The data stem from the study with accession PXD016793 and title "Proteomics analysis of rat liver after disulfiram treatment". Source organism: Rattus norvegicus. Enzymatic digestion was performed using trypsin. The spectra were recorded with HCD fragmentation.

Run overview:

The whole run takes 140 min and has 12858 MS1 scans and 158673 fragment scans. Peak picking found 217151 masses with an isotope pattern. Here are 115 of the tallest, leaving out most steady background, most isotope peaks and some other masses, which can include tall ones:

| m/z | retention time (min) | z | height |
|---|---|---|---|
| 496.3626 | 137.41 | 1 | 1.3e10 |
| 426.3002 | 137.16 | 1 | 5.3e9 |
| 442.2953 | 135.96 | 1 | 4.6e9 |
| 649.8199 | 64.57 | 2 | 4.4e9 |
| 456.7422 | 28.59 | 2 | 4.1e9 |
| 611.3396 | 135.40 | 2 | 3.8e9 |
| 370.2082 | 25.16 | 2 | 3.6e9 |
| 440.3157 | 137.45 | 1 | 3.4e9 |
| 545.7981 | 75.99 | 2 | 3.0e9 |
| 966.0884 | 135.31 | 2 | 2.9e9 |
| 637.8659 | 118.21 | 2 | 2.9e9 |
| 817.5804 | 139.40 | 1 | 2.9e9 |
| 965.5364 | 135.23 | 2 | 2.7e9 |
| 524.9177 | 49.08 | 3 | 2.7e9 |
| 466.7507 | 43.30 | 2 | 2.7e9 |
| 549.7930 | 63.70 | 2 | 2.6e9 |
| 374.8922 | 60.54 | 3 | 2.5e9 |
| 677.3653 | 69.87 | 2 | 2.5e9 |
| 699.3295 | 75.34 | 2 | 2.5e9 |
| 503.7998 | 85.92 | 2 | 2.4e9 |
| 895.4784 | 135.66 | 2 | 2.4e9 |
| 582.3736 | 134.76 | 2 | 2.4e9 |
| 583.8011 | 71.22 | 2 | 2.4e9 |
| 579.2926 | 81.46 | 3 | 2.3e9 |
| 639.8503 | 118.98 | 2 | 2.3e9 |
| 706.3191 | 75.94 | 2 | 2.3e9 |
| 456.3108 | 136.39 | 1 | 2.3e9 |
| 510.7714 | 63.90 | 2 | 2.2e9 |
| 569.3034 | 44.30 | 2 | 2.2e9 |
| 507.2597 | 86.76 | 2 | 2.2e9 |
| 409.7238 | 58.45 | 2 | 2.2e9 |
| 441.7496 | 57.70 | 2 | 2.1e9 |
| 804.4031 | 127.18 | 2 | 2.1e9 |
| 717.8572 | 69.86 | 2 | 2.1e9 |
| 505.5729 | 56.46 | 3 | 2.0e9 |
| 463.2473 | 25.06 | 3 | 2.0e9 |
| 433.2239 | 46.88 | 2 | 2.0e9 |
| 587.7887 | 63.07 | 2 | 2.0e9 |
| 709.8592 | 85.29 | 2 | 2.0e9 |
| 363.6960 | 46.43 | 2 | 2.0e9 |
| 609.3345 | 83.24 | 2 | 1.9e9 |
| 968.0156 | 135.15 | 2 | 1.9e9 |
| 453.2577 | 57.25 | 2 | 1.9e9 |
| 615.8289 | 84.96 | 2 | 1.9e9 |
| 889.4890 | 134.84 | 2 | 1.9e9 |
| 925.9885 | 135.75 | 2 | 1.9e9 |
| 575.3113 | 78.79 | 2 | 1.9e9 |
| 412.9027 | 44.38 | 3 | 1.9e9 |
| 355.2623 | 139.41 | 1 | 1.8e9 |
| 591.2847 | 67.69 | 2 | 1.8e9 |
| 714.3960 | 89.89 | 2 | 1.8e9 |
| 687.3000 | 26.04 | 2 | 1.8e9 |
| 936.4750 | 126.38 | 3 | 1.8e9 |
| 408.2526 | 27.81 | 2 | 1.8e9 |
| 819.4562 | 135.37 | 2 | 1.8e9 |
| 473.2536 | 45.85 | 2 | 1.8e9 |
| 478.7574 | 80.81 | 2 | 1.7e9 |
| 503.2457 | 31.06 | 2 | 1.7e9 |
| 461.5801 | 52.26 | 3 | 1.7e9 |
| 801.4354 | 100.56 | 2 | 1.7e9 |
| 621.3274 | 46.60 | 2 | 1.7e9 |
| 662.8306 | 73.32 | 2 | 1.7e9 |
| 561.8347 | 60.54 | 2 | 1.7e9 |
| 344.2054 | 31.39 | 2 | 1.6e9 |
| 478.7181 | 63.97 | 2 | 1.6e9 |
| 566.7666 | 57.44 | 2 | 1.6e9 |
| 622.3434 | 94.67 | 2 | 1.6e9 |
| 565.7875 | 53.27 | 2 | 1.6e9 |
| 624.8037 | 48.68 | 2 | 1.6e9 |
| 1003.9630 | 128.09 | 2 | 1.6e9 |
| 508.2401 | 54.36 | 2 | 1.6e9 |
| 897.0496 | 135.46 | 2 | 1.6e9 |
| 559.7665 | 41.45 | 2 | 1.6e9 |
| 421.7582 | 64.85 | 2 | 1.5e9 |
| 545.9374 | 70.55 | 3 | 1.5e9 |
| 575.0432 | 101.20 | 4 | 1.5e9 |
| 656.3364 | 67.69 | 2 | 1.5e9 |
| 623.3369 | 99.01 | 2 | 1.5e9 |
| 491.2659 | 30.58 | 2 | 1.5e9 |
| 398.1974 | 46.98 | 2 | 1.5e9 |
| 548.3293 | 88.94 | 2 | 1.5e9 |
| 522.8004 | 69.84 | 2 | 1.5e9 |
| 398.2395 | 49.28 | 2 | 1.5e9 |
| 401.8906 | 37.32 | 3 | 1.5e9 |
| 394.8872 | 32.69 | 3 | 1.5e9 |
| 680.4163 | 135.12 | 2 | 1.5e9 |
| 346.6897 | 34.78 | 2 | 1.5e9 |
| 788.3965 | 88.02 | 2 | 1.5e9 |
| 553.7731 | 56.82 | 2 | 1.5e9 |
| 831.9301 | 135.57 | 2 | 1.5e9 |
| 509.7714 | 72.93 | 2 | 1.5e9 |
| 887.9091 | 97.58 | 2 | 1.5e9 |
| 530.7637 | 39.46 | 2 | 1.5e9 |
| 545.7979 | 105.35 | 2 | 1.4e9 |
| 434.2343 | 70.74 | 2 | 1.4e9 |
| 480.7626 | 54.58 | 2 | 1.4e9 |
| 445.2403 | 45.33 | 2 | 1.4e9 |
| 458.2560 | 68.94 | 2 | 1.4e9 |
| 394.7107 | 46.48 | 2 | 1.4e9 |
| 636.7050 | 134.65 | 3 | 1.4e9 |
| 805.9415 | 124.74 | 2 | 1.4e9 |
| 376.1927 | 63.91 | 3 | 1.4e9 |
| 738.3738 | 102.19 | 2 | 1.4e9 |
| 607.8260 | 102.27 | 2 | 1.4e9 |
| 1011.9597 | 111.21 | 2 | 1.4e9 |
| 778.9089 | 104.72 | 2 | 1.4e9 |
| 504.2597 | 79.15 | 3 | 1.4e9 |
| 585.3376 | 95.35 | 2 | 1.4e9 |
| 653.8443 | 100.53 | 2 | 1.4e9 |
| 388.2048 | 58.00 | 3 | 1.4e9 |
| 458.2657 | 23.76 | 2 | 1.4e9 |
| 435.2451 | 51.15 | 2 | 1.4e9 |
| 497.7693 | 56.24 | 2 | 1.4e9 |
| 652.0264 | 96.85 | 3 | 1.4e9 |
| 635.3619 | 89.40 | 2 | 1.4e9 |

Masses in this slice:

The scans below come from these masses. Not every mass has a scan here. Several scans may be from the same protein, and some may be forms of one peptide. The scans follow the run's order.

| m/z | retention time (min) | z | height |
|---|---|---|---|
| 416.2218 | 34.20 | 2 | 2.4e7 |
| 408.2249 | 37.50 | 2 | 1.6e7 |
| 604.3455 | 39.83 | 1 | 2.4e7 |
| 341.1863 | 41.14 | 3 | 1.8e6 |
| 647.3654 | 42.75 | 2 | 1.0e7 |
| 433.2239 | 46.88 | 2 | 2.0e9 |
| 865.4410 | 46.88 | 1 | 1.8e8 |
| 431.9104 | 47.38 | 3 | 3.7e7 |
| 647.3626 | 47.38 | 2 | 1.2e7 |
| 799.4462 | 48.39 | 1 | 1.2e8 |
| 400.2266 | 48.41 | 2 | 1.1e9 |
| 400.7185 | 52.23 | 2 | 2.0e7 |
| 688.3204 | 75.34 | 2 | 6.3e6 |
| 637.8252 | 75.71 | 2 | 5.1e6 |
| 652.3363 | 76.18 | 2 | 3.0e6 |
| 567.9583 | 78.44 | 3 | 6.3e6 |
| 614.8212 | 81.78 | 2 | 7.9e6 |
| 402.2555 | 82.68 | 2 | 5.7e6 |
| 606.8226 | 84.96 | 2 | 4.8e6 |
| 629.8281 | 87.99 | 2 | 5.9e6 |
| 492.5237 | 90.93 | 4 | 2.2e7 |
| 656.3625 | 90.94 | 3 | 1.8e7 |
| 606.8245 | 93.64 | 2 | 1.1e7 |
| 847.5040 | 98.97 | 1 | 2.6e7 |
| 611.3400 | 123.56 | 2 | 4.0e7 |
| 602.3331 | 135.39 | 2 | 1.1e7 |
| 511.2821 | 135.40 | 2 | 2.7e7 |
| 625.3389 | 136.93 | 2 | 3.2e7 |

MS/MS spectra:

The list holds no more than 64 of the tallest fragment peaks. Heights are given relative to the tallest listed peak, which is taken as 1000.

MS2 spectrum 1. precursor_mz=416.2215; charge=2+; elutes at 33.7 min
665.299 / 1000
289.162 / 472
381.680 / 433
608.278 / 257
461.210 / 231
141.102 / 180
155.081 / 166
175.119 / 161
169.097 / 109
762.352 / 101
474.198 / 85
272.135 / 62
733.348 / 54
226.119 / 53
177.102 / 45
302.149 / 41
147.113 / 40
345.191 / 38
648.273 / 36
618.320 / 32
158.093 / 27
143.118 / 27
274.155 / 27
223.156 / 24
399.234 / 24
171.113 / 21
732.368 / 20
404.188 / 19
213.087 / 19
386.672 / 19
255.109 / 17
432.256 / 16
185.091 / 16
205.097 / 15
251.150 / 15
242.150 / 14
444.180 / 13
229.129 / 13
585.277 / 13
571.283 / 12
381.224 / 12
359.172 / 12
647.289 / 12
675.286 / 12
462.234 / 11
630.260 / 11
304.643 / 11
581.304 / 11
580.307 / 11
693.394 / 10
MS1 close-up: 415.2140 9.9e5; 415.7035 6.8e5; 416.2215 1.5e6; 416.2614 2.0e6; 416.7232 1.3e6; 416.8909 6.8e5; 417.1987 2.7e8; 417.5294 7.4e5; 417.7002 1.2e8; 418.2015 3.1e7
Sequence: VAQAPW[+31.9898]K
Est. probability: 25%
Also possible: another sequence or form - 75%
Ion assignments: 147.113: y1, 462.234: y3, 732.368: y6, 171.113: b2, 143.118: a2

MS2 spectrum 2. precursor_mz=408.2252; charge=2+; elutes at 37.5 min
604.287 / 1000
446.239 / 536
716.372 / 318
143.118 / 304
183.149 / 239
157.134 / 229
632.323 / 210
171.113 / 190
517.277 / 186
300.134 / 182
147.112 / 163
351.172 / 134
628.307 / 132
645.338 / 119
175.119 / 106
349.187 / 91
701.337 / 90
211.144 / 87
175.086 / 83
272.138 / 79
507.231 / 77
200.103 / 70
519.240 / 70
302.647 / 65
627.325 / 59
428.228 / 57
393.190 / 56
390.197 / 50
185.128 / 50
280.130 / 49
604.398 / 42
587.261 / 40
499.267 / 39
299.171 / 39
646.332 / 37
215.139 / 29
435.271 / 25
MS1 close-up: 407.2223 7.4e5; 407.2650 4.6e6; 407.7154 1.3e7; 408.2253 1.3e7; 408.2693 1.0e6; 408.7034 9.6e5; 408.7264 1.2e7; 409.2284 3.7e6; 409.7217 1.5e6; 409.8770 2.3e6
Sequence: VAQAPW[+15.9949]K
Est. probability: 75%
Also possible: another sequence or form - 25%
Ion assignments: 147.112: y1, 349.187: y2, 446.239: y3, 517.277: y4, 645.338: y5, 716.372: y6, 171.113: b2, 299.171: b3, 428.228: y3-H2O, 499.267: y4-H2O, 628.307: y5-NH3, 143.118: a2

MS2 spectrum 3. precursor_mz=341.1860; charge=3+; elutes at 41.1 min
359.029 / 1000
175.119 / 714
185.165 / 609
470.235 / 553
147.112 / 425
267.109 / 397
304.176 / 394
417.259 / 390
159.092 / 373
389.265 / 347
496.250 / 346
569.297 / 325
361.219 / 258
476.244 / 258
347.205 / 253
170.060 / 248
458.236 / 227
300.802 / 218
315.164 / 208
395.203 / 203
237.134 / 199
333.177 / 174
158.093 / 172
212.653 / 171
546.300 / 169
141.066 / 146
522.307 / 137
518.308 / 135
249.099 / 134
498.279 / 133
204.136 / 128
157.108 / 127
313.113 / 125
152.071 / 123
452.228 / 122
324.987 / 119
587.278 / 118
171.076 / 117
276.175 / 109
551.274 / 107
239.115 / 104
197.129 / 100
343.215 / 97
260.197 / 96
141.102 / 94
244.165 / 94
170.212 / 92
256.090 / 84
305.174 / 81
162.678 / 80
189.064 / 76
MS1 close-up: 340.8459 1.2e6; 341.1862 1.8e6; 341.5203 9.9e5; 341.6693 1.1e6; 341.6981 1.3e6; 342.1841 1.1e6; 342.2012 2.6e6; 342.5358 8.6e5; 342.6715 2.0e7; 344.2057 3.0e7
Sequence: RFLEEATR
Est. probability: 98%
Also possible: none
Ion assignments: 175.119: y1, 347.205: y3, 476.244: y4, 304.176: b2, 417.259: b3, 546.300: b4, 157.108: y1-H2O, 158.093: y1-NH3, 458.236: y4-H2O, 587.278: y5-H2O, 389.265: a3, 518.308: a4

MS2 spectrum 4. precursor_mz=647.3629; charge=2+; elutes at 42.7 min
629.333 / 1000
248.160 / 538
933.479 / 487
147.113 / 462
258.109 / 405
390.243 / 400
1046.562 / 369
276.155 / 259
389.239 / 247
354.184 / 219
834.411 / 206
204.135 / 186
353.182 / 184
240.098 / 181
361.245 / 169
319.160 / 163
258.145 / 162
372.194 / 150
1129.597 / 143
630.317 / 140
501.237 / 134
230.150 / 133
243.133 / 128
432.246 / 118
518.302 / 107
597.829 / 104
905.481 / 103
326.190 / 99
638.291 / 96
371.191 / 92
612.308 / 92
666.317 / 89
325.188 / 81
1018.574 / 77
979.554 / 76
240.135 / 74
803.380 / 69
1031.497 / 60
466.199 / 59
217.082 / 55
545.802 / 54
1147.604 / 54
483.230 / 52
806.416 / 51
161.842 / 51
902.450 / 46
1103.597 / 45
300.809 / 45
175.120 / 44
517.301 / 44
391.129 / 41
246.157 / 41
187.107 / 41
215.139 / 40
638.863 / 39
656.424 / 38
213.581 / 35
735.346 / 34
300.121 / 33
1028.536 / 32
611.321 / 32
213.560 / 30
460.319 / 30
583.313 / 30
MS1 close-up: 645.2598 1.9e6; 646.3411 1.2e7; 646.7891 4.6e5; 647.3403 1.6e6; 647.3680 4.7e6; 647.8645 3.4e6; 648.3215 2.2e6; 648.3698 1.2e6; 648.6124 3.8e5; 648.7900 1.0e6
Sequence: VSQEH[+57.0215]PVVLTK
Est. probability: 55%
Also possible: VSQE[+57.0215]HPVVLTK - 15%; another sequence or form - 30%
The site of the modification is ambiguous.
Ion assignments for the leading candidate: 147.113: y1, 248.160: y2, 361.245: y3, 979.554: y8, 597.829: y10^2, 187.107: b2, 638.291: b5, 735.346: b6, 834.411: b7, 933.479: b8, 1046.562: b9, 1147.604: b10, 230.150: y2-H2O, 545.802: y9-NH3^2, 1129.597: b10-H2O, 806.416: a7, 905.481: a8, 1018.574: a9

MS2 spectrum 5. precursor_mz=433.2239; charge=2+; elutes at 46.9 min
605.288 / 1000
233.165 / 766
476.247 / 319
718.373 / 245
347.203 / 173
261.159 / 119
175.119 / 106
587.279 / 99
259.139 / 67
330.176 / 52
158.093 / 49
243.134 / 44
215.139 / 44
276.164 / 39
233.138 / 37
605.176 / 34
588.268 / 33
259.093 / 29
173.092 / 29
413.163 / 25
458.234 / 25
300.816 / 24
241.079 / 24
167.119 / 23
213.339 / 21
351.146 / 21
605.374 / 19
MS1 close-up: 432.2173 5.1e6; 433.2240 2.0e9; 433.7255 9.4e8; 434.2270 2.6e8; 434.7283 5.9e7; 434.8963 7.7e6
Against scan 3, the neutral mass is about 156.10 Da lighter. Shared peaks include scan 3's y1, y3 and y4. Shifted by that mass: scan 3's b3 to 261.159 (b2 here).
Sequence: FLEEATR
Est. probability: 99%
Also possible: none
Ion assignments: 175.119: y1, 276.164: y2, 347.203: y3, 476.247: y4, 605.288: y5, 718.373: y6, 261.159: b2, 158.093: y1-NH3, 259.139: y2-NH3, 330.176: y3-NH3, 458.234: y4-H2O, 587.279: y5-H2O, 588.268: y5-NH3, 233.165: a2, 173.092: internal AT, 215.139: internal LE-CO, 243.134: internal LE, 259.093: internal EE

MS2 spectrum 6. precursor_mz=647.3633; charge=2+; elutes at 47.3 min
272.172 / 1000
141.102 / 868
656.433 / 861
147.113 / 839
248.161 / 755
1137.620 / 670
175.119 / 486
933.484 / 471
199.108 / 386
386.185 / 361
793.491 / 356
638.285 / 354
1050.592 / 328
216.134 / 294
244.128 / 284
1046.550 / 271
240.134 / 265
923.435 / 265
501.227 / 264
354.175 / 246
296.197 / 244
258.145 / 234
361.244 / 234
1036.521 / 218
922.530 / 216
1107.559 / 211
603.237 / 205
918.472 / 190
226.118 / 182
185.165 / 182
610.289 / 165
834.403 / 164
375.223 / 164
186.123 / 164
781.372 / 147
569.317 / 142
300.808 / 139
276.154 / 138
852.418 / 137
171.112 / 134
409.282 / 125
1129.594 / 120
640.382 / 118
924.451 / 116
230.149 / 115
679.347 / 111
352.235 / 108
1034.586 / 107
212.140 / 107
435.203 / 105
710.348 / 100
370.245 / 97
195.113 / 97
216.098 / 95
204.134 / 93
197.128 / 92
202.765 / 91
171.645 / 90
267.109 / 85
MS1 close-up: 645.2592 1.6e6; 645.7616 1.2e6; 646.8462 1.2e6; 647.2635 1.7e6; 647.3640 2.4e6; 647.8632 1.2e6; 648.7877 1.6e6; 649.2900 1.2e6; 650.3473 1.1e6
Sequence: [+57.0215]-VSQEHPVVLTK
Est. probability: 85%
Also possible: another sequence or form - 15%
Ion assignments: 147.113: y1, 248.161: y2, 361.244: y3, 656.433: y6, 793.491: y7, 922.530: y8, 1050.592: y9, 1137.620: y10, 569.317: y10^2, 244.128: b2, 501.227: b4, 638.285: b5, 834.403: b7, 933.484: b8, 1046.550: b9, 230.149: y2-H2O, 226.118: b2-H2O, 354.175: b3-H2O, 1129.594: b10-H2O, 216.134: a2, 610.289: a5, 197.128: internal PV, 216.098: internal SQ, 267.109: internal EH, 296.197: internal PVV, 409.282: internal PVVL

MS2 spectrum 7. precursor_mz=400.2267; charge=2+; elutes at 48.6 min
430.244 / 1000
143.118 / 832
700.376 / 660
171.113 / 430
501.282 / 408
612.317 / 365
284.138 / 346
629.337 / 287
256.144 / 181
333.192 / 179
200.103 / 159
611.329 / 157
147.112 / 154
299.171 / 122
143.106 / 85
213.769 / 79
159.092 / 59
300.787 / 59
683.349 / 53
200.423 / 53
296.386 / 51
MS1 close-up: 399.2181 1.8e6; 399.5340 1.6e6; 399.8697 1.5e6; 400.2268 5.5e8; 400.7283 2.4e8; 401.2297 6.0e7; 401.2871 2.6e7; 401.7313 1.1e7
Sequence: VAQAPWK
Est. probability: 99%
Also possible: none
Ion assignments: 147.112: y1, 333.192: y2, 430.244: y3, 501.282: y4, 629.337: y5, 700.376: y6, 171.113: b2, 299.171: b3, 612.317: y5-NH3, 683.349: y6-NH3, 143.118: a2, 200.103: internal AQ, 256.144: internal PW-CO, 284.138: internal PW, 159.092: imm. W

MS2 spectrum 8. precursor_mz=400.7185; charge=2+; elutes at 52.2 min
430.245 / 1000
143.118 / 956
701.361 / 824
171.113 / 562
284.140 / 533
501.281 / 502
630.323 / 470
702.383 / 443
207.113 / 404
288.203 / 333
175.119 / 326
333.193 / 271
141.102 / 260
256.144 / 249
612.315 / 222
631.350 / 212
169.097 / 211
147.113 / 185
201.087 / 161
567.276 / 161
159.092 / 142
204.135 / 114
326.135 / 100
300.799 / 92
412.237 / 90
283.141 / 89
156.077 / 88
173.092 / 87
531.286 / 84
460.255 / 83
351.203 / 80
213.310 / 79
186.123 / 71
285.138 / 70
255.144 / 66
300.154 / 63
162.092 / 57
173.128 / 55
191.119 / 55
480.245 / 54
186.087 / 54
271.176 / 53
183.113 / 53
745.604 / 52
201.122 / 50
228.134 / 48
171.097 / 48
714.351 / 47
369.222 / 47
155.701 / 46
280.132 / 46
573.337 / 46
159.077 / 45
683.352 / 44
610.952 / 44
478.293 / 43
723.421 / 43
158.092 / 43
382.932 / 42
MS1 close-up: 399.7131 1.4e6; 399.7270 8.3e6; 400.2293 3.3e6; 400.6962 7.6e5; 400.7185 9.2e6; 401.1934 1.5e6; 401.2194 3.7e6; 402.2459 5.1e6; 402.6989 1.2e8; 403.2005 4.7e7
Relative to scan 7, the neutral mass is about 0.98 Da heavier. Recurring here: that scan's b2, y1, y2, y3 and y4. Shifted by that mass: that scan's b3 to 300.154, y5 to 630.323, y6 to 701.361.
Sequence: VAQ[+0.9840]APWK
Est. probability: 99%
Also possible: none
Ion assignments: 147.113: y1, 333.193: y2, 430.245: y3, 501.281: y4, 630.323: y5, 701.361: y6, 171.113: b2, 300.154: b3, 412.237: y3-H2O, 143.118: a2, 141.102: internal AP-CO, 169.097: internal AP, 173.092: internal AQ[+0.9840]-CO, 201.087: internal AQ[+0.9840], 256.144: internal PW-CO, 284.140: internal PW, 159.092: imm. W

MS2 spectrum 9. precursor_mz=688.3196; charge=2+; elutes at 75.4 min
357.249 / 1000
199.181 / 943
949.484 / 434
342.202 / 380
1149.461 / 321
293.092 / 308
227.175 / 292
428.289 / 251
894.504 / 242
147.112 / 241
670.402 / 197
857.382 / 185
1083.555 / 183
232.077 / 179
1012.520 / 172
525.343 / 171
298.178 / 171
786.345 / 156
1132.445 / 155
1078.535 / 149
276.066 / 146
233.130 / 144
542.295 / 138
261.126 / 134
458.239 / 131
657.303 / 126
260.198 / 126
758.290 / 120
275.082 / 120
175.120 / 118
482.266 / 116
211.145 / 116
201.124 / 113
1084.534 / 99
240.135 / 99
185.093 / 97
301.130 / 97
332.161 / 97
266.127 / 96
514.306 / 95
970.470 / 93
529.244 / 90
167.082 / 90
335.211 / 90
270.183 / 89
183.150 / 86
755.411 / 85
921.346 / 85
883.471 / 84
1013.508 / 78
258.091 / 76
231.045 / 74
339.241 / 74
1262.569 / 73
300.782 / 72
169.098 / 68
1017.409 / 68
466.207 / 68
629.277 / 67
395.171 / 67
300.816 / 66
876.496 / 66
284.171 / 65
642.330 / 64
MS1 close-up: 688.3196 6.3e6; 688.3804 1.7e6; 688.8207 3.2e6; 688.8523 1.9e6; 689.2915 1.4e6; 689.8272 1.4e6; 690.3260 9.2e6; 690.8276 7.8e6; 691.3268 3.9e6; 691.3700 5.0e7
Sequence: ILDIYHQEAC[+57.0215]N
Est. probability: 99%
Also possible: none
Ion assignments: 293.092: y2, 758.290: y6, 921.346: y7, 1149.461: y9, 1262.569: y10, 227.175: b2, 342.202: b3, 755.411: b6, 883.471: b7, 1012.520: b8, 1083.555: b9, 275.082: y2-H2O, 276.066: y2-NH3, 1017.409: y8-NH3, 1132.445: y9-NH3, 199.181: a2, 395.171: internal HQE, 466.207: internal HQEA, 529.244: internal DIYH

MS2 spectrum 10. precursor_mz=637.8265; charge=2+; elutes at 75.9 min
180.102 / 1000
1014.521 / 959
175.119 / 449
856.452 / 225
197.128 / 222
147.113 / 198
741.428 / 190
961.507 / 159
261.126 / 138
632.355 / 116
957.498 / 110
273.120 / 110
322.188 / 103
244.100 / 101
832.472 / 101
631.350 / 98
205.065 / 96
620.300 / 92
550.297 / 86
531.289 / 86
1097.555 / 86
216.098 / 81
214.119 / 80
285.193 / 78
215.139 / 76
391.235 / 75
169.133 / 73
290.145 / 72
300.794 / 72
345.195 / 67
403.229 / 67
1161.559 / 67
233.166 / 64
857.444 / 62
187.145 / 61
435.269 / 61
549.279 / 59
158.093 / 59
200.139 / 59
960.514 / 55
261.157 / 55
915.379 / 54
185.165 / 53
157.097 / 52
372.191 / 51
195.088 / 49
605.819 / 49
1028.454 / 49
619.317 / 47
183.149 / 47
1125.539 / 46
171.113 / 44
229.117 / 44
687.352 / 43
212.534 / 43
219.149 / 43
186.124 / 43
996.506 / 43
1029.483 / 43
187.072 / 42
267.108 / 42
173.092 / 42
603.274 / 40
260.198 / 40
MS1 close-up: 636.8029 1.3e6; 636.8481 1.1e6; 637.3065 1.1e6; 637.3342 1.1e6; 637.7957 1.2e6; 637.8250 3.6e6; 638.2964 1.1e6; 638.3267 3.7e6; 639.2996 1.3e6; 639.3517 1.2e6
Sequence: IM[+15.9949]GTS[+27.9949]PLQIDR
Est. probability: 90%
Also possible: none
Ion assignments: 175.119: y1, 290.145: y2, 403.229: y3, 531.289: y4, 741.428: y6, 856.452: y7, 957.498: y8, 1014.521: y9, 1161.559: y10, 261.126: b2, 158.093: y1-NH3, 273.120: y2-NH3, 996.506: y9-H2O, 1097.555: y10-CH4SO, 197.128: b2-CH4SO

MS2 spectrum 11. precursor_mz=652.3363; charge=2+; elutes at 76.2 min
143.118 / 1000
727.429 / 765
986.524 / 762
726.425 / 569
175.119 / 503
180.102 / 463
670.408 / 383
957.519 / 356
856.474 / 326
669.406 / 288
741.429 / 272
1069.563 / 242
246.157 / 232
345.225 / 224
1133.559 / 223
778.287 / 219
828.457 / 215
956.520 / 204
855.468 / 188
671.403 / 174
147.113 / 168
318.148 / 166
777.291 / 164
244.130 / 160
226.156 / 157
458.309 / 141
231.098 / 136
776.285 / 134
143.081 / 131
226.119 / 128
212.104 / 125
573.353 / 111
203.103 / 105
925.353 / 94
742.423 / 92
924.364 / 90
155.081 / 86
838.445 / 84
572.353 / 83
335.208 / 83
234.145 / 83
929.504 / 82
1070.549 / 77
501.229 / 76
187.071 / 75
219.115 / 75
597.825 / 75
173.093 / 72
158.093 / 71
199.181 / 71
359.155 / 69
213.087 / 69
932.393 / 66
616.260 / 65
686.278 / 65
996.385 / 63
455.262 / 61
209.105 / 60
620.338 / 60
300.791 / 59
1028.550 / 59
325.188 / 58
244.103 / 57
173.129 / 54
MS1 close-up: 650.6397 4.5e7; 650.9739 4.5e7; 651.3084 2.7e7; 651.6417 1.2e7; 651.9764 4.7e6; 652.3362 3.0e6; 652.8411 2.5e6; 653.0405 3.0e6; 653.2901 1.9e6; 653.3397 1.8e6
Relative to scan 10, the neutral mass is about 29.02 Da heavier. Shared peaks include that scan's y1 and y6. Moved by the same mass: scan 10's y8 to 986.524 (y9 here).
Sequence: [+57.0215]-IM[+15.9949]GTSPLQIDR
Est. probability: 85%
Also possible: another sequence or form - 15%
Ion assignments: 175.119: y1, 741.429: y6, 828.457: y7, 929.504: y8, 986.524: y9, 1133.559: y10, 318.148: b2, 158.093: y1-NH3, 1069.563: y10-CH4SO, 143.118: a1, 620.338: prec-CH4SO^2

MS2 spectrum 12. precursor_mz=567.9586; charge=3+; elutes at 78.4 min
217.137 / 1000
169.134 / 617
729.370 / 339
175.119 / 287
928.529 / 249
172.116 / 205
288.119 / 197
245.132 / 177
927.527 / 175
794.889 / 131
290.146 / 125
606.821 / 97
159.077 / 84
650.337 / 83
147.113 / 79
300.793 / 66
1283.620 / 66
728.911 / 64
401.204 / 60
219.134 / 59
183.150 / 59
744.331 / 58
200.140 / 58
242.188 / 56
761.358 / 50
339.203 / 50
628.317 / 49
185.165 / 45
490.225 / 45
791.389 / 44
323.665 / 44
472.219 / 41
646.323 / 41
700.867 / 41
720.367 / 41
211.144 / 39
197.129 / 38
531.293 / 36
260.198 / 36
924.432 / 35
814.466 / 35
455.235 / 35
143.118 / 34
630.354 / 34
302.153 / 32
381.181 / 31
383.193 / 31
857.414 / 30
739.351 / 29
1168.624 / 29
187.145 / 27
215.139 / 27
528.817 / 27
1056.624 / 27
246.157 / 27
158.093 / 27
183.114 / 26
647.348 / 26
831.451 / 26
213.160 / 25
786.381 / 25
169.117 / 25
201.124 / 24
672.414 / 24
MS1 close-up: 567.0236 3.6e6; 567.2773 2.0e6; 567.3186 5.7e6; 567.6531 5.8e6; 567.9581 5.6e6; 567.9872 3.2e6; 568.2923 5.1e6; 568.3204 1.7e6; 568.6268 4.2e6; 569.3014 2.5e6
Sequence: IMGTSPLQIDRAEDR
Est. probability: 99%
Also possible: none
Ion assignments: 175.119: y1, 290.146: y2, 646.323: y5, 323.665: y5^2, 761.358: y6, 381.181: y6^2, 650.337: y11^2, 700.867: y12^2, 729.370: y13^2, 794.889: y14^2, 245.132: b2, 302.153: b3, 606.821: b11^2, 158.093: y1-NH3, 628.317: y5-H2O, 744.331: y6-NH3, 857.414: y7-NH3, 720.367: y13-H2O^2, 786.381: y14-NH3^2, 472.219: b5-H2O, 217.137: a2, 159.077: internal GT, 183.150: internal PL-CO, 211.144: internal PL, 339.203: internal PLQ

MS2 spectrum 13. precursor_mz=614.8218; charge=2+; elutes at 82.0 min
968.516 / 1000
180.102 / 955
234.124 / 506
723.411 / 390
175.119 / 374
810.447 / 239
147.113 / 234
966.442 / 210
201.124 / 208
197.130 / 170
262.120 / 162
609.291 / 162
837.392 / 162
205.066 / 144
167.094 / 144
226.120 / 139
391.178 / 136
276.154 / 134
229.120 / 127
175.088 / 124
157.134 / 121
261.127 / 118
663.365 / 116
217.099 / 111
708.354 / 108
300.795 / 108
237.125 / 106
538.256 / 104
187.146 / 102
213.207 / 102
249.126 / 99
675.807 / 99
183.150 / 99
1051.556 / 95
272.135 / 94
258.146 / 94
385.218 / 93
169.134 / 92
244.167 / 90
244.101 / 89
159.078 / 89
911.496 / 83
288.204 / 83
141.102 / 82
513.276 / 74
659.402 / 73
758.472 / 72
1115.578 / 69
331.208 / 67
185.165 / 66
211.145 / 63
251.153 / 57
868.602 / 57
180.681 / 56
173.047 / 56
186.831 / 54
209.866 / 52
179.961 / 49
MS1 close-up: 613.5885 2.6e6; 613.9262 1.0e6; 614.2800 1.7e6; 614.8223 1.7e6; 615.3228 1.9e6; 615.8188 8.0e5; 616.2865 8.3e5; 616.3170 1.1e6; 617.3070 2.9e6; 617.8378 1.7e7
Relative to scan 10, this peptide measures about 46.01 Da lighter. Shared peaks include scan 10's b2 and y1. Moved by the same mass: scan 10's y7 to 810.447, y8 to 911.496, y9 to 968.516.
Sequence: IM[+15.9949]GTSPLQID[-18.0106]R
Est. probability: 90%
Also possible: none
Ion assignments: 175.119: y1, 272.135: y2, 385.218: y3, 513.276: y4, 723.411: y6, 810.447: y7, 911.496: y8, 968.516: y9, 261.127: b2, 1051.556: y10-CH4SO, 197.130: b2-CH4SO

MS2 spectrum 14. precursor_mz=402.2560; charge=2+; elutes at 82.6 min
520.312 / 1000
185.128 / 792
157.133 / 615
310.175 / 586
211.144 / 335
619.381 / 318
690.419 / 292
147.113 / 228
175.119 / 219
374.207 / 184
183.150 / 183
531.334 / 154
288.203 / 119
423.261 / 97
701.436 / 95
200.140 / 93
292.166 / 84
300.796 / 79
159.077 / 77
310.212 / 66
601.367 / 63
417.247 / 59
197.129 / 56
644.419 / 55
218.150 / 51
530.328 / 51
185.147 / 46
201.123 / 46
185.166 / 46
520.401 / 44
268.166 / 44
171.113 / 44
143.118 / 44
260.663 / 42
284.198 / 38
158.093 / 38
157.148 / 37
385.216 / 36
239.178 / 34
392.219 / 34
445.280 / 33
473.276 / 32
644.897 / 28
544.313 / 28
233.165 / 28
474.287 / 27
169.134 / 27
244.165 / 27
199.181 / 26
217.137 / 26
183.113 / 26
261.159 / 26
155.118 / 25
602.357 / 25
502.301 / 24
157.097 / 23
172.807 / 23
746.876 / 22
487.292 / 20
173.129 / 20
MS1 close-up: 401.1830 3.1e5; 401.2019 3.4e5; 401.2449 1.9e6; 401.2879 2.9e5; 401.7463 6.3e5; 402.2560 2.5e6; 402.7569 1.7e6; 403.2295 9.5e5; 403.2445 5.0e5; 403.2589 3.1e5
Sequence: LAVPLYK
Est. probability: 99%
Also possible: none
Ion assignments: 147.113: y1, 310.175: y2, 423.261: y3, 520.312: y4, 260.663: y4^2, 619.381: y5, 690.419: y6, 185.128: b2, 284.198: b3, 292.166: y2-H2O, 502.301: y4-H2O, 602.357: y5-NH3, 157.133: a2, 143.118: internal AV-CO, 169.134: internal VP-CO, 171.113: internal AV, 183.150: internal PL-CO, 197.129: internal VP, 211.144: internal PL, 268.166: internal AVP, 310.212: internal VPL, 374.207: internal PLY, 473.276: internal VPLY

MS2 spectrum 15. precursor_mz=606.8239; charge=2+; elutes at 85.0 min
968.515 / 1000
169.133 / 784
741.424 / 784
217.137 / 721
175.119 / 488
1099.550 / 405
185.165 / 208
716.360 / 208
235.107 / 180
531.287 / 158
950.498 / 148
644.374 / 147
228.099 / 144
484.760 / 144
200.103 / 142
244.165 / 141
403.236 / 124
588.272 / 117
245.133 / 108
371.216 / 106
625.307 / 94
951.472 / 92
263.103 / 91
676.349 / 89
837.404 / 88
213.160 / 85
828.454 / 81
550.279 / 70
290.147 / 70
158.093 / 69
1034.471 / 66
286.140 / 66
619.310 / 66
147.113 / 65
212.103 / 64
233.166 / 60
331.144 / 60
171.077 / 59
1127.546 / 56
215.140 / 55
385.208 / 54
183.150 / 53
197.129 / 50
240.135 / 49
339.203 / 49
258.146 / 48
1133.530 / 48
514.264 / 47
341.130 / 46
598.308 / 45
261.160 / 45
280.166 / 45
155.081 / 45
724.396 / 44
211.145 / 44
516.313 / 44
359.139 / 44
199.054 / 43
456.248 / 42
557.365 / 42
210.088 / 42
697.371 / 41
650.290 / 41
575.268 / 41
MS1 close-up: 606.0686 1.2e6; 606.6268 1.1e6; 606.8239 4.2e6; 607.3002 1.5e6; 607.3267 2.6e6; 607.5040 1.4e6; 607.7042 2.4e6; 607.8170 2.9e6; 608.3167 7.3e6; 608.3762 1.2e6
Relative to scan 13, the neutral mass is about 16.00 Da lighter. The peaks in common include that scan's y1 and y9. Shifted by that mass: that scan's b2 to 245.133.
Sequence: IMGT[-18.0106]SPLQIDR
Est. probability: 85%
Also possible: another sequence or form - 15%
Ion assignments: 175.119: y1, 290.147: y2, 403.236: y3, 531.287: y4, 644.374: y5, 741.424: y6, 371.216: y6^2, 828.454: y7, 456.248: y8^2, 968.515: y9, 484.760: y9^2, 1099.550: y10, 550.279: y10^2, 245.133: b2, 158.093: y1-NH3, 514.264: y4-NH3, 724.396: y6-NH3, 950.498: y9-H2O, 951.472: y9-NH3, 217.137: a2, 598.308: prec-NH3^2, 171.077: internal T[-18.0106]S, 183.150: internal PL-CO, 210.088: internal GT[-18.0106]S-H2O, 211.145: internal PL, 228.099: internal GT[-18.0106]S, 339.203: internal PLQ, 359.139: internal MGT[-18.0106]S

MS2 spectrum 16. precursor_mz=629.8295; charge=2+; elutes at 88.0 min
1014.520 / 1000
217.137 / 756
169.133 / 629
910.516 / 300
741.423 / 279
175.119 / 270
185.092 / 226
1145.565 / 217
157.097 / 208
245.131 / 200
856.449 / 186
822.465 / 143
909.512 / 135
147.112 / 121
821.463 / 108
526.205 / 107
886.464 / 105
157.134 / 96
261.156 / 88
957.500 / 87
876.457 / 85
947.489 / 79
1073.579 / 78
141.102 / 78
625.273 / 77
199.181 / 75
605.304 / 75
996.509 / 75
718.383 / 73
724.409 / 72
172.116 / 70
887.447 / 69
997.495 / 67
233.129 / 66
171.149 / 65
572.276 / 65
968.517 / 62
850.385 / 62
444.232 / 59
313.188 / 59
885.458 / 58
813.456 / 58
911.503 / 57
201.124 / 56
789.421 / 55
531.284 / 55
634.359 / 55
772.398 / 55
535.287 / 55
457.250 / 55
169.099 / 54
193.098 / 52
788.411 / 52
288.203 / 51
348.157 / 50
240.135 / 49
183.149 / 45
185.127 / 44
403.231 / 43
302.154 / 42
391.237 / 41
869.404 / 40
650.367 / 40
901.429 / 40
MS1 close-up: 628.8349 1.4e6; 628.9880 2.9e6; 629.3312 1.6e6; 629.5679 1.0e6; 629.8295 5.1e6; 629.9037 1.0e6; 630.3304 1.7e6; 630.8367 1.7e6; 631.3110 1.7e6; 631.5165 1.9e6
Compared with scan 10, this peptide measures about 15.99 Da lighter. Recurring here: that scan's y1, y3, y4, y6, y7, y8 and y9. Moved by the same mass: that scan's b2 to 245.131, y10 to 1145.565.
Sequence: IMGTS[+27.9949]PLQIDR
Est. probability: 90%
Also possible: none
Ion assignments: 175.119: y1, 403.231: y3, 531.284: y4, 741.423: y6, 856.449: y7, 957.500: y8, 1014.520: y9, 1145.565: y10, 245.131: b2, 302.154: b3, 724.409: y6-NH3, 996.509: y9-H2O, 997.495: y9-NH3, 217.137: a2

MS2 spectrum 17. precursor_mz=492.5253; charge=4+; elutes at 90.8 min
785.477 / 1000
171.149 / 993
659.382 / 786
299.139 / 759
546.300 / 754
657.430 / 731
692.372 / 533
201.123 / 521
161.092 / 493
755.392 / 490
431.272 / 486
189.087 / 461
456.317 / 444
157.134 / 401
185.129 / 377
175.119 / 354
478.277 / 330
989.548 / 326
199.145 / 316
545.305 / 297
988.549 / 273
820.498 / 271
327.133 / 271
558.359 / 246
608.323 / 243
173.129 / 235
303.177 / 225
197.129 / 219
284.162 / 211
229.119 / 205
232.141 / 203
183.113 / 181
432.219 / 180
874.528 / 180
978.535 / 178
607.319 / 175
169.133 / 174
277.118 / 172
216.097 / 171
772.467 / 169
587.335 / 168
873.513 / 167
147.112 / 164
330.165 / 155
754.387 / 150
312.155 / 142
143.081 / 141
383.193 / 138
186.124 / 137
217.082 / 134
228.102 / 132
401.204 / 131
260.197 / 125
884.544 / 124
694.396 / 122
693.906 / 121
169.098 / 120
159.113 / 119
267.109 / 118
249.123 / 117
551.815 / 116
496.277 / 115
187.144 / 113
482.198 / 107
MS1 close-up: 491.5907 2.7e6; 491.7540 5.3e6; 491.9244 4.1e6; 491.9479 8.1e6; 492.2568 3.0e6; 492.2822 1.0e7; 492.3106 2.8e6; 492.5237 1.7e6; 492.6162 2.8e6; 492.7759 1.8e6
Sequence: VSQEHPVVLTK[+57.0215]FIEGAR
Est. probability: 40%
Also possible: another sequence or form - 60%
Ion assignments: 175.119: y1, 303.177: y3, 432.219: y4, 545.305: y5, 692.372: y6, 978.535: y8, 693.906: y12^2, 989.548: b9, 587.335: y10-NH3^2, 169.098: b2-H2O, 159.113: a2

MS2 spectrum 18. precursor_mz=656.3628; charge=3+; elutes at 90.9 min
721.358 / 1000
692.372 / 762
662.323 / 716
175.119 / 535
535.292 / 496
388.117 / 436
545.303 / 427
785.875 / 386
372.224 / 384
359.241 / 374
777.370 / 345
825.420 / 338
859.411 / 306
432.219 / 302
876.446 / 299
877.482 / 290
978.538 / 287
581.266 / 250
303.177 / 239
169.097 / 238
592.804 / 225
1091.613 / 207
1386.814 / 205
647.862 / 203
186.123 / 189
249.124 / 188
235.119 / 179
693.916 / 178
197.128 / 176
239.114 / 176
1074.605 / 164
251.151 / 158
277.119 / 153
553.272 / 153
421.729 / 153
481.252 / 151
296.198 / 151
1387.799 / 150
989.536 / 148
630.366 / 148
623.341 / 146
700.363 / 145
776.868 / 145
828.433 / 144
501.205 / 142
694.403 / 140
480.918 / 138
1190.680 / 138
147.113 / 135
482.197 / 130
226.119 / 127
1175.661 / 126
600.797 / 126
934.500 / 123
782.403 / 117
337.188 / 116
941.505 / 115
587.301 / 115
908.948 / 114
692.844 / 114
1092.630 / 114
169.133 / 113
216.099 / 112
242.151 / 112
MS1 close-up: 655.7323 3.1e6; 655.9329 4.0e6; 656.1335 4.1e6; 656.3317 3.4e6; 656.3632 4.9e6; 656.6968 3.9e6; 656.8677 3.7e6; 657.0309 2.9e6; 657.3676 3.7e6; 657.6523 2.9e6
Sequence: VSQEHPVVLTK[+57.0215]FIEGAR
Est. probability: 90%
Also possible: none
Ion assignments: 175.119: y1, 303.177: y3, 432.219: y4, 545.303: y5, 692.372: y6, 877.482: y7, 978.538: y8, 1091.613: y9, 1190.680: y10, 1386.814: y12, 693.916: y12^2, 934.500: y16^2, 623.341: y16^3, 581.266: b5, 876.446: b8, 989.536: b9, 481.252: y8-NH3^2, 1074.605: y9-NH3, 169.097: b2-H2O, 553.272: a5, 296.198: internal PVV, 482.197: internal SQEH

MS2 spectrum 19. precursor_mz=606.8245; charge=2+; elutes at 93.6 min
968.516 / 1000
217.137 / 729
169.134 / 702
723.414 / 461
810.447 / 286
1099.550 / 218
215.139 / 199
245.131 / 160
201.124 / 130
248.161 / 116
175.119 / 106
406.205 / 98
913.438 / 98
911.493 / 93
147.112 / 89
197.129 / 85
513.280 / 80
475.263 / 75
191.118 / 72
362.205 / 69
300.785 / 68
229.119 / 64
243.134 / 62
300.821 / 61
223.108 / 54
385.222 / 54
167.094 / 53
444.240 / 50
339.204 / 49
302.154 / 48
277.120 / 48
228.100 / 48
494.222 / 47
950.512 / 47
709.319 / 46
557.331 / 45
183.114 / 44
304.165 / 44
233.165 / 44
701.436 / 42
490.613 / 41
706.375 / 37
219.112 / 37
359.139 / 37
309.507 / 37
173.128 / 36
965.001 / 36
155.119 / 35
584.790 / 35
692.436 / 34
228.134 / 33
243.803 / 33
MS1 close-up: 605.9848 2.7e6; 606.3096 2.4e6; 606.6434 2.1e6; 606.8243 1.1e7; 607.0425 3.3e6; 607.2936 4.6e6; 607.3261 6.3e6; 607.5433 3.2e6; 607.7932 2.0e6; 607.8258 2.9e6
The same precursor as scan 15, but 9 min later. A modification may sit on another residue here, which would move the fragments between the two sites. The peaks in common include that scan's b2, y1, y9 and y10.
Sequence: IMGTSPLQID[-18.0106]R
Est. probability: 85%
Also possible: another sequence or form - 15%
Ion assignments: 175.119: y1, 385.222: y3, 513.280: y4, 723.414: y6, 810.447: y7, 911.493: y8, 968.516: y9, 1099.550: y10, 245.131: b2, 302.154: b3, 950.512: y9-H2O, 217.137: a2, 339.204: internal PLQ

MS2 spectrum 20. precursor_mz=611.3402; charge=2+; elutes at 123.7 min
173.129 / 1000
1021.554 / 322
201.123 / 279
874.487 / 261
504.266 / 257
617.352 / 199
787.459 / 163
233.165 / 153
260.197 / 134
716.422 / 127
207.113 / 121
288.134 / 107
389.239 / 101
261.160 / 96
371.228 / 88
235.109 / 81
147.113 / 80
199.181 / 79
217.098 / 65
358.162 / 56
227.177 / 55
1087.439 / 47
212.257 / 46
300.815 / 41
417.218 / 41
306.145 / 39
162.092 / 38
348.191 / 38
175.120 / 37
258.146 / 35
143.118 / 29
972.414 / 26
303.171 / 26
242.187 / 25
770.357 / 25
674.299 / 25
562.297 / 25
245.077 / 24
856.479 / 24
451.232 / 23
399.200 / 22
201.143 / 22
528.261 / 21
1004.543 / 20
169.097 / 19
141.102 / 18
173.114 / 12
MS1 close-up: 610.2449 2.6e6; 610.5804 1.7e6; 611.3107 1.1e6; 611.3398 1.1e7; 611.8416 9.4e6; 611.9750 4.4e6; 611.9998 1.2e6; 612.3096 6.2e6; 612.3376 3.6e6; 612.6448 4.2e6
Sequence: SIFSAVLDELK
Est. probability: 99%
Also possible: none
Ion assignments: 147.113: y1, 260.197: y2, 389.239: y3, 504.266: y4, 617.352: y5, 716.422: y6, 787.459: y7, 874.487: y8, 1021.554: y9, 201.123: b2, 348.191: b3, 242.187: y2-H2O, 371.228: y3-H2O, 856.479: y8-H2O, 173.129: a2, 207.113: internal FS-CO, 217.098: internal FS-H2O, 233.165: internal IF-CO, 235.109: internal FS, 245.077: internal DE, 258.146: internal SAV, 261.160: internal IF, 288.134: internal FSA-H2O, 306.145: internal FSA, 358.162: internal LDE
Another precursor seems to contribute: ILFIFIDSDHTDNQR (3+), giving 175.120: y1, 227.177: b2, 417.218: y3, 770.357: y6, 972.414: y8, 1087.439: y9

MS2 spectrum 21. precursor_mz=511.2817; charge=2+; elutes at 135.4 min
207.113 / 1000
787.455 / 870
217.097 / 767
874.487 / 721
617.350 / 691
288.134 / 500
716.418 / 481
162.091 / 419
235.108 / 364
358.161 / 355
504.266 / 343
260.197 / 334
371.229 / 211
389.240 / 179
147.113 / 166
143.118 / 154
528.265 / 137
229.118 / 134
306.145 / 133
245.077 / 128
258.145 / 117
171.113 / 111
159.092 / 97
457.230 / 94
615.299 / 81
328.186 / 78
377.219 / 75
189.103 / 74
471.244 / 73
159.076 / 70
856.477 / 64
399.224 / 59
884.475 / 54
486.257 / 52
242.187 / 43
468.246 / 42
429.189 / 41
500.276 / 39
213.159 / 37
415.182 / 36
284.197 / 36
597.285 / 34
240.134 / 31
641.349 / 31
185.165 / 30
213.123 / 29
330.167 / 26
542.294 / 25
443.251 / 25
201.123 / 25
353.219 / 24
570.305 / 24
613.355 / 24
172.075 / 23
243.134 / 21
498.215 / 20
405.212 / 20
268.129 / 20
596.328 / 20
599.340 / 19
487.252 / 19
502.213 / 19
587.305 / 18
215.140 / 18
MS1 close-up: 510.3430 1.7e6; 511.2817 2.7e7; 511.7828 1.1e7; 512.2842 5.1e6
Relative to scan 20, the neutral mass is about 200.12 Da lighter. The peaks in common include that scan's y1, y2, y3, y4, y5, y6, y7 and y8.
Sequence: FSAVLDELK
Est. probability: 99%
Also possible: none
Ion assignments: 147.113: y1, 260.197: y2, 389.240: y3, 504.266: y4, 617.350: y5, 716.418: y6, 787.455: y7, 874.487: y8, 235.108: b2, 306.145: b3, 405.212: b4, 242.187: y2-H2O, 371.229: y3-H2O, 486.257: y4-H2O, 599.340: y5-H2O, 856.477: y8-H2O, 217.097: b2-H2O, 288.134: b3-H2O, 207.113: a2, 377.219: a4, 143.118: internal AV-CO, 159.076: internal SA, 171.113: internal AV, 185.165: internal VL-CO, 201.123: internal LD-CO, 213.159: internal VL, 215.140: internal EL-CO, 229.118: internal LD, 240.134: internal SAV-H2O, 243.134: internal EL, 245.077: internal DE, 258.145: internal SAV, 284.197: internal AVL, 328.186: internal VLD, 358.161: internal LDE, 399.224: internal AVLD, 457.230: internal VLDE, 471.244: internal LDEL

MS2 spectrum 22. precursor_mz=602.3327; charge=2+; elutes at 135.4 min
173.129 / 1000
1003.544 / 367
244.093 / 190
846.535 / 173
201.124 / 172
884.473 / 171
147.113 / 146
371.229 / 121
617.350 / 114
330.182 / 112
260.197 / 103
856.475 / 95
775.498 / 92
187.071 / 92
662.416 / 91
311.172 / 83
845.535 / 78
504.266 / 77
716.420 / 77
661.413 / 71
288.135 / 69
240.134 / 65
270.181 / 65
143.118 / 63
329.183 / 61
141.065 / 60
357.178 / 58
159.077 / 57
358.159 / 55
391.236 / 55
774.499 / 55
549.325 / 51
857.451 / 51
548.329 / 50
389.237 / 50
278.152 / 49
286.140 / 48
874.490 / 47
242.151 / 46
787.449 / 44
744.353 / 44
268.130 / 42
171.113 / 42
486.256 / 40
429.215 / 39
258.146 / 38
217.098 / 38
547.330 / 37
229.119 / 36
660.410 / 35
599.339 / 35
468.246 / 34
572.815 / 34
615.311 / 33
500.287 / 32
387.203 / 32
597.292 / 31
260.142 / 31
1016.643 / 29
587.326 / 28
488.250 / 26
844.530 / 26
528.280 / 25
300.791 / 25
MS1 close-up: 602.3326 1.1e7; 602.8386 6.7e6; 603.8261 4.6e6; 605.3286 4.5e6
Compared with scan 20, the neutral mass is about 18.01 Da lighter. The peaks in common include that scan's b2, y1, y2, y3, y4, y5, y6 and y7. Moved by the same mass: scan 20's y8 to 856.475, y9 to 1003.544.
Sequence: SIFS[-18.0106]AVLDELK
Est. probability: 60%
Also possible: another sequence or form - 40%
Ion assignments: 147.113: y1, 260.197: y2, 389.237: y3, 504.266: y4, 617.350: y5, 716.420: y6, 787.449: y7, 856.475: y8, 1003.544: y9, 201.124: b2, 488.250: b5, 371.229: y3-H2O, 486.256: y4-H2O, 599.339: y5-H2O, 330.182: b3-H2O, 173.129: a2, 141.065: internal S[-18.0106]A, 143.118: internal AV-CO, 171.113: internal AV, 217.098: internal FS[-18.0106], 229.119: internal LD, 240.134: internal S[-18.0106]AV, 288.135: internal FS[-18.0106]A, 358.159: internal LDE, 387.203: internal FS[-18.0106]AV

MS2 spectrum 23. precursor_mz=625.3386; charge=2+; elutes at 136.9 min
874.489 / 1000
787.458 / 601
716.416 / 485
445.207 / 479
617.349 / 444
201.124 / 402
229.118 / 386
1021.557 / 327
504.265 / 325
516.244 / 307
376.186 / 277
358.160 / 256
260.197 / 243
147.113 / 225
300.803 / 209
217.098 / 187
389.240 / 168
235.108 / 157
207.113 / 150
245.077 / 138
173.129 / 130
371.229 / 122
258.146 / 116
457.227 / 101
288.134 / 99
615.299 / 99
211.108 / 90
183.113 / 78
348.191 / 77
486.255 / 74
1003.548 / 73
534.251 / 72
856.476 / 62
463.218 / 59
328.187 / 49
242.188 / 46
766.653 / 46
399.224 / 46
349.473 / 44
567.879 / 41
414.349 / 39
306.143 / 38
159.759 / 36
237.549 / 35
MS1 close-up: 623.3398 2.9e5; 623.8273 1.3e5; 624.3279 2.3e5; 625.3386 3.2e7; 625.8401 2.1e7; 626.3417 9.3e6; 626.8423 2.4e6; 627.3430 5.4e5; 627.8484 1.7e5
Relative to scan 20, the neutral mass is about 28.00 Da heavier. Recurring here: scan 20's y2, y3, y4, y5, y6, y7, y8 and y9. Moved by the same mass: scan 20's b2 to 229.118, b3 to 376.186.
Sequence: [+27.9949]-SIFSAVLDELK
Est. probability: 85%
Also possible: another sequence or form - 15%
Ion assignments: 147.113: y1, 260.197: y2, 389.240: y3, 504.265: y4, 617.349: y5, 716.416: y6, 787.458: y7, 874.489: y8, 1021.557: y9, 229.118: b2, 376.186: b3, 463.218: b4, 534.251: b5, 242.188: y2-H2O, 371.229: y3-H2O, 486.255: y4-H2O, 856.476: y8-H2O, 1003.548: y9-H2O, 211.108: b2-H2O, 445.207: b4-H2O, 516.244: b5-H2O, 201.124: a2, 348.191: a3, 207.113: internal FS-CO, 217.098: internal FS-H2O, 235.108: internal FS, 245.077: internal DE, 258.146: internal SAV, 288.134: internal FSA-H2O, 306.143: internal FSA, 328.187: internal VLD, 358.160: internal LDE, 399.224: internal AVLD, 457.227: internal VLDE

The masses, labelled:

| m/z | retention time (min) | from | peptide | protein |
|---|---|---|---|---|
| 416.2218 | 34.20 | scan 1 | VAQAPW[+31.9898]K (only a guess) | Cps1, if the peptide is right |
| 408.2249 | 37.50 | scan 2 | VAQAPW[+15.9949]K (uncertain) | Cps1, if the peptide is right |
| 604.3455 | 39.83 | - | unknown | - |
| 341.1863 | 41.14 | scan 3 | RFLEEATR | Cps1 |
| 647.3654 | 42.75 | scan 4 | VSQEH[+57.0215]PVVLTK (uncertain) | Cps1, if the peptide is right |
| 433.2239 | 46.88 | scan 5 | FLEEATR | Cps1 |
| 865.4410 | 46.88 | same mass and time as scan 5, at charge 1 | FLEEATR | Cps1 |
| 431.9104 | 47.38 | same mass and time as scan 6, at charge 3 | [+57.0215]-VSQEHPVVLTK | Cps1 |
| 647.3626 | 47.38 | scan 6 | [+57.0215]-VSQEHPVVLTK | Cps1 |
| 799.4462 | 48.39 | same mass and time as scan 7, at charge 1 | VAQAPWK | Cps1 |
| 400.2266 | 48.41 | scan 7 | VAQAPWK | Cps1 |
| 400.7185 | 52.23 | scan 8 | VAQ[+0.9840]APWK | Cps1 |
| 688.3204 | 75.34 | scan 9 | ILDIYHQEAC[+57.0215]N | Cps1 |
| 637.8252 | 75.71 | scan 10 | IM[+15.9949]GTS[+27.9949]PLQIDR | Cps1 |
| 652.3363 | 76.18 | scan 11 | [+57.0215]-IM[+15.9949]GTSPLQIDR | Cps1 |
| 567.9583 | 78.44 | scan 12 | IMGTSPLQIDRAEDR | Cps1 |
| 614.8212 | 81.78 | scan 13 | IM[+15.9949]GTSPLQID[-18.0106]R | Cps1 |
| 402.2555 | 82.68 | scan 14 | LAVPLYK | Cps1 |
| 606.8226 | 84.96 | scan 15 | IMGT[-18.0106]SPLQIDR | Cps1 |
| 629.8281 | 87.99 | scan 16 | IMGTS[+27.9949]PLQIDR | Cps1 |
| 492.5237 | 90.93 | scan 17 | VSQEHPVVLTK[+57.0215]FIEGAR (only a guess) | Cps1, if the peptide is right |
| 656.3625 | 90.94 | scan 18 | VSQEHPVVLTK[+57.0215]FIEGAR | Cps1 |
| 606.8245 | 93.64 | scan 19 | IMGTSPLQID[-18.0106]R | Cps1 |
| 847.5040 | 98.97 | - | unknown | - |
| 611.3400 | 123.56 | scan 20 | SIFSAVLDELK | Cps1 |
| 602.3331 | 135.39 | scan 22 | SIFS[-18.0106]AVLDELK (uncertain) | Cps1, if the peptide is right |
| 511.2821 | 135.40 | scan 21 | FSAVLDELK | Cps1 |
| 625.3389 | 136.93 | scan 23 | [+27.9949]-SIFSAVLDELK | Cps1 |

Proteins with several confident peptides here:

- Scans 3, 5, 6, 7, 8, 9, 10, 11, 12, 13, 14, 15, 16, 18, 19, 20, 21 and 23: 11 peptides of Carbamoyl-phosphate synthase [ammonia], mitochondrial (Cps1, P07756). These scans cover residues 1040-1050, 1064-1070, 1075-1107 and 1150-1174 of its 1500 residues. Scans 1, 2, 4, 17 and 22 may belong here too.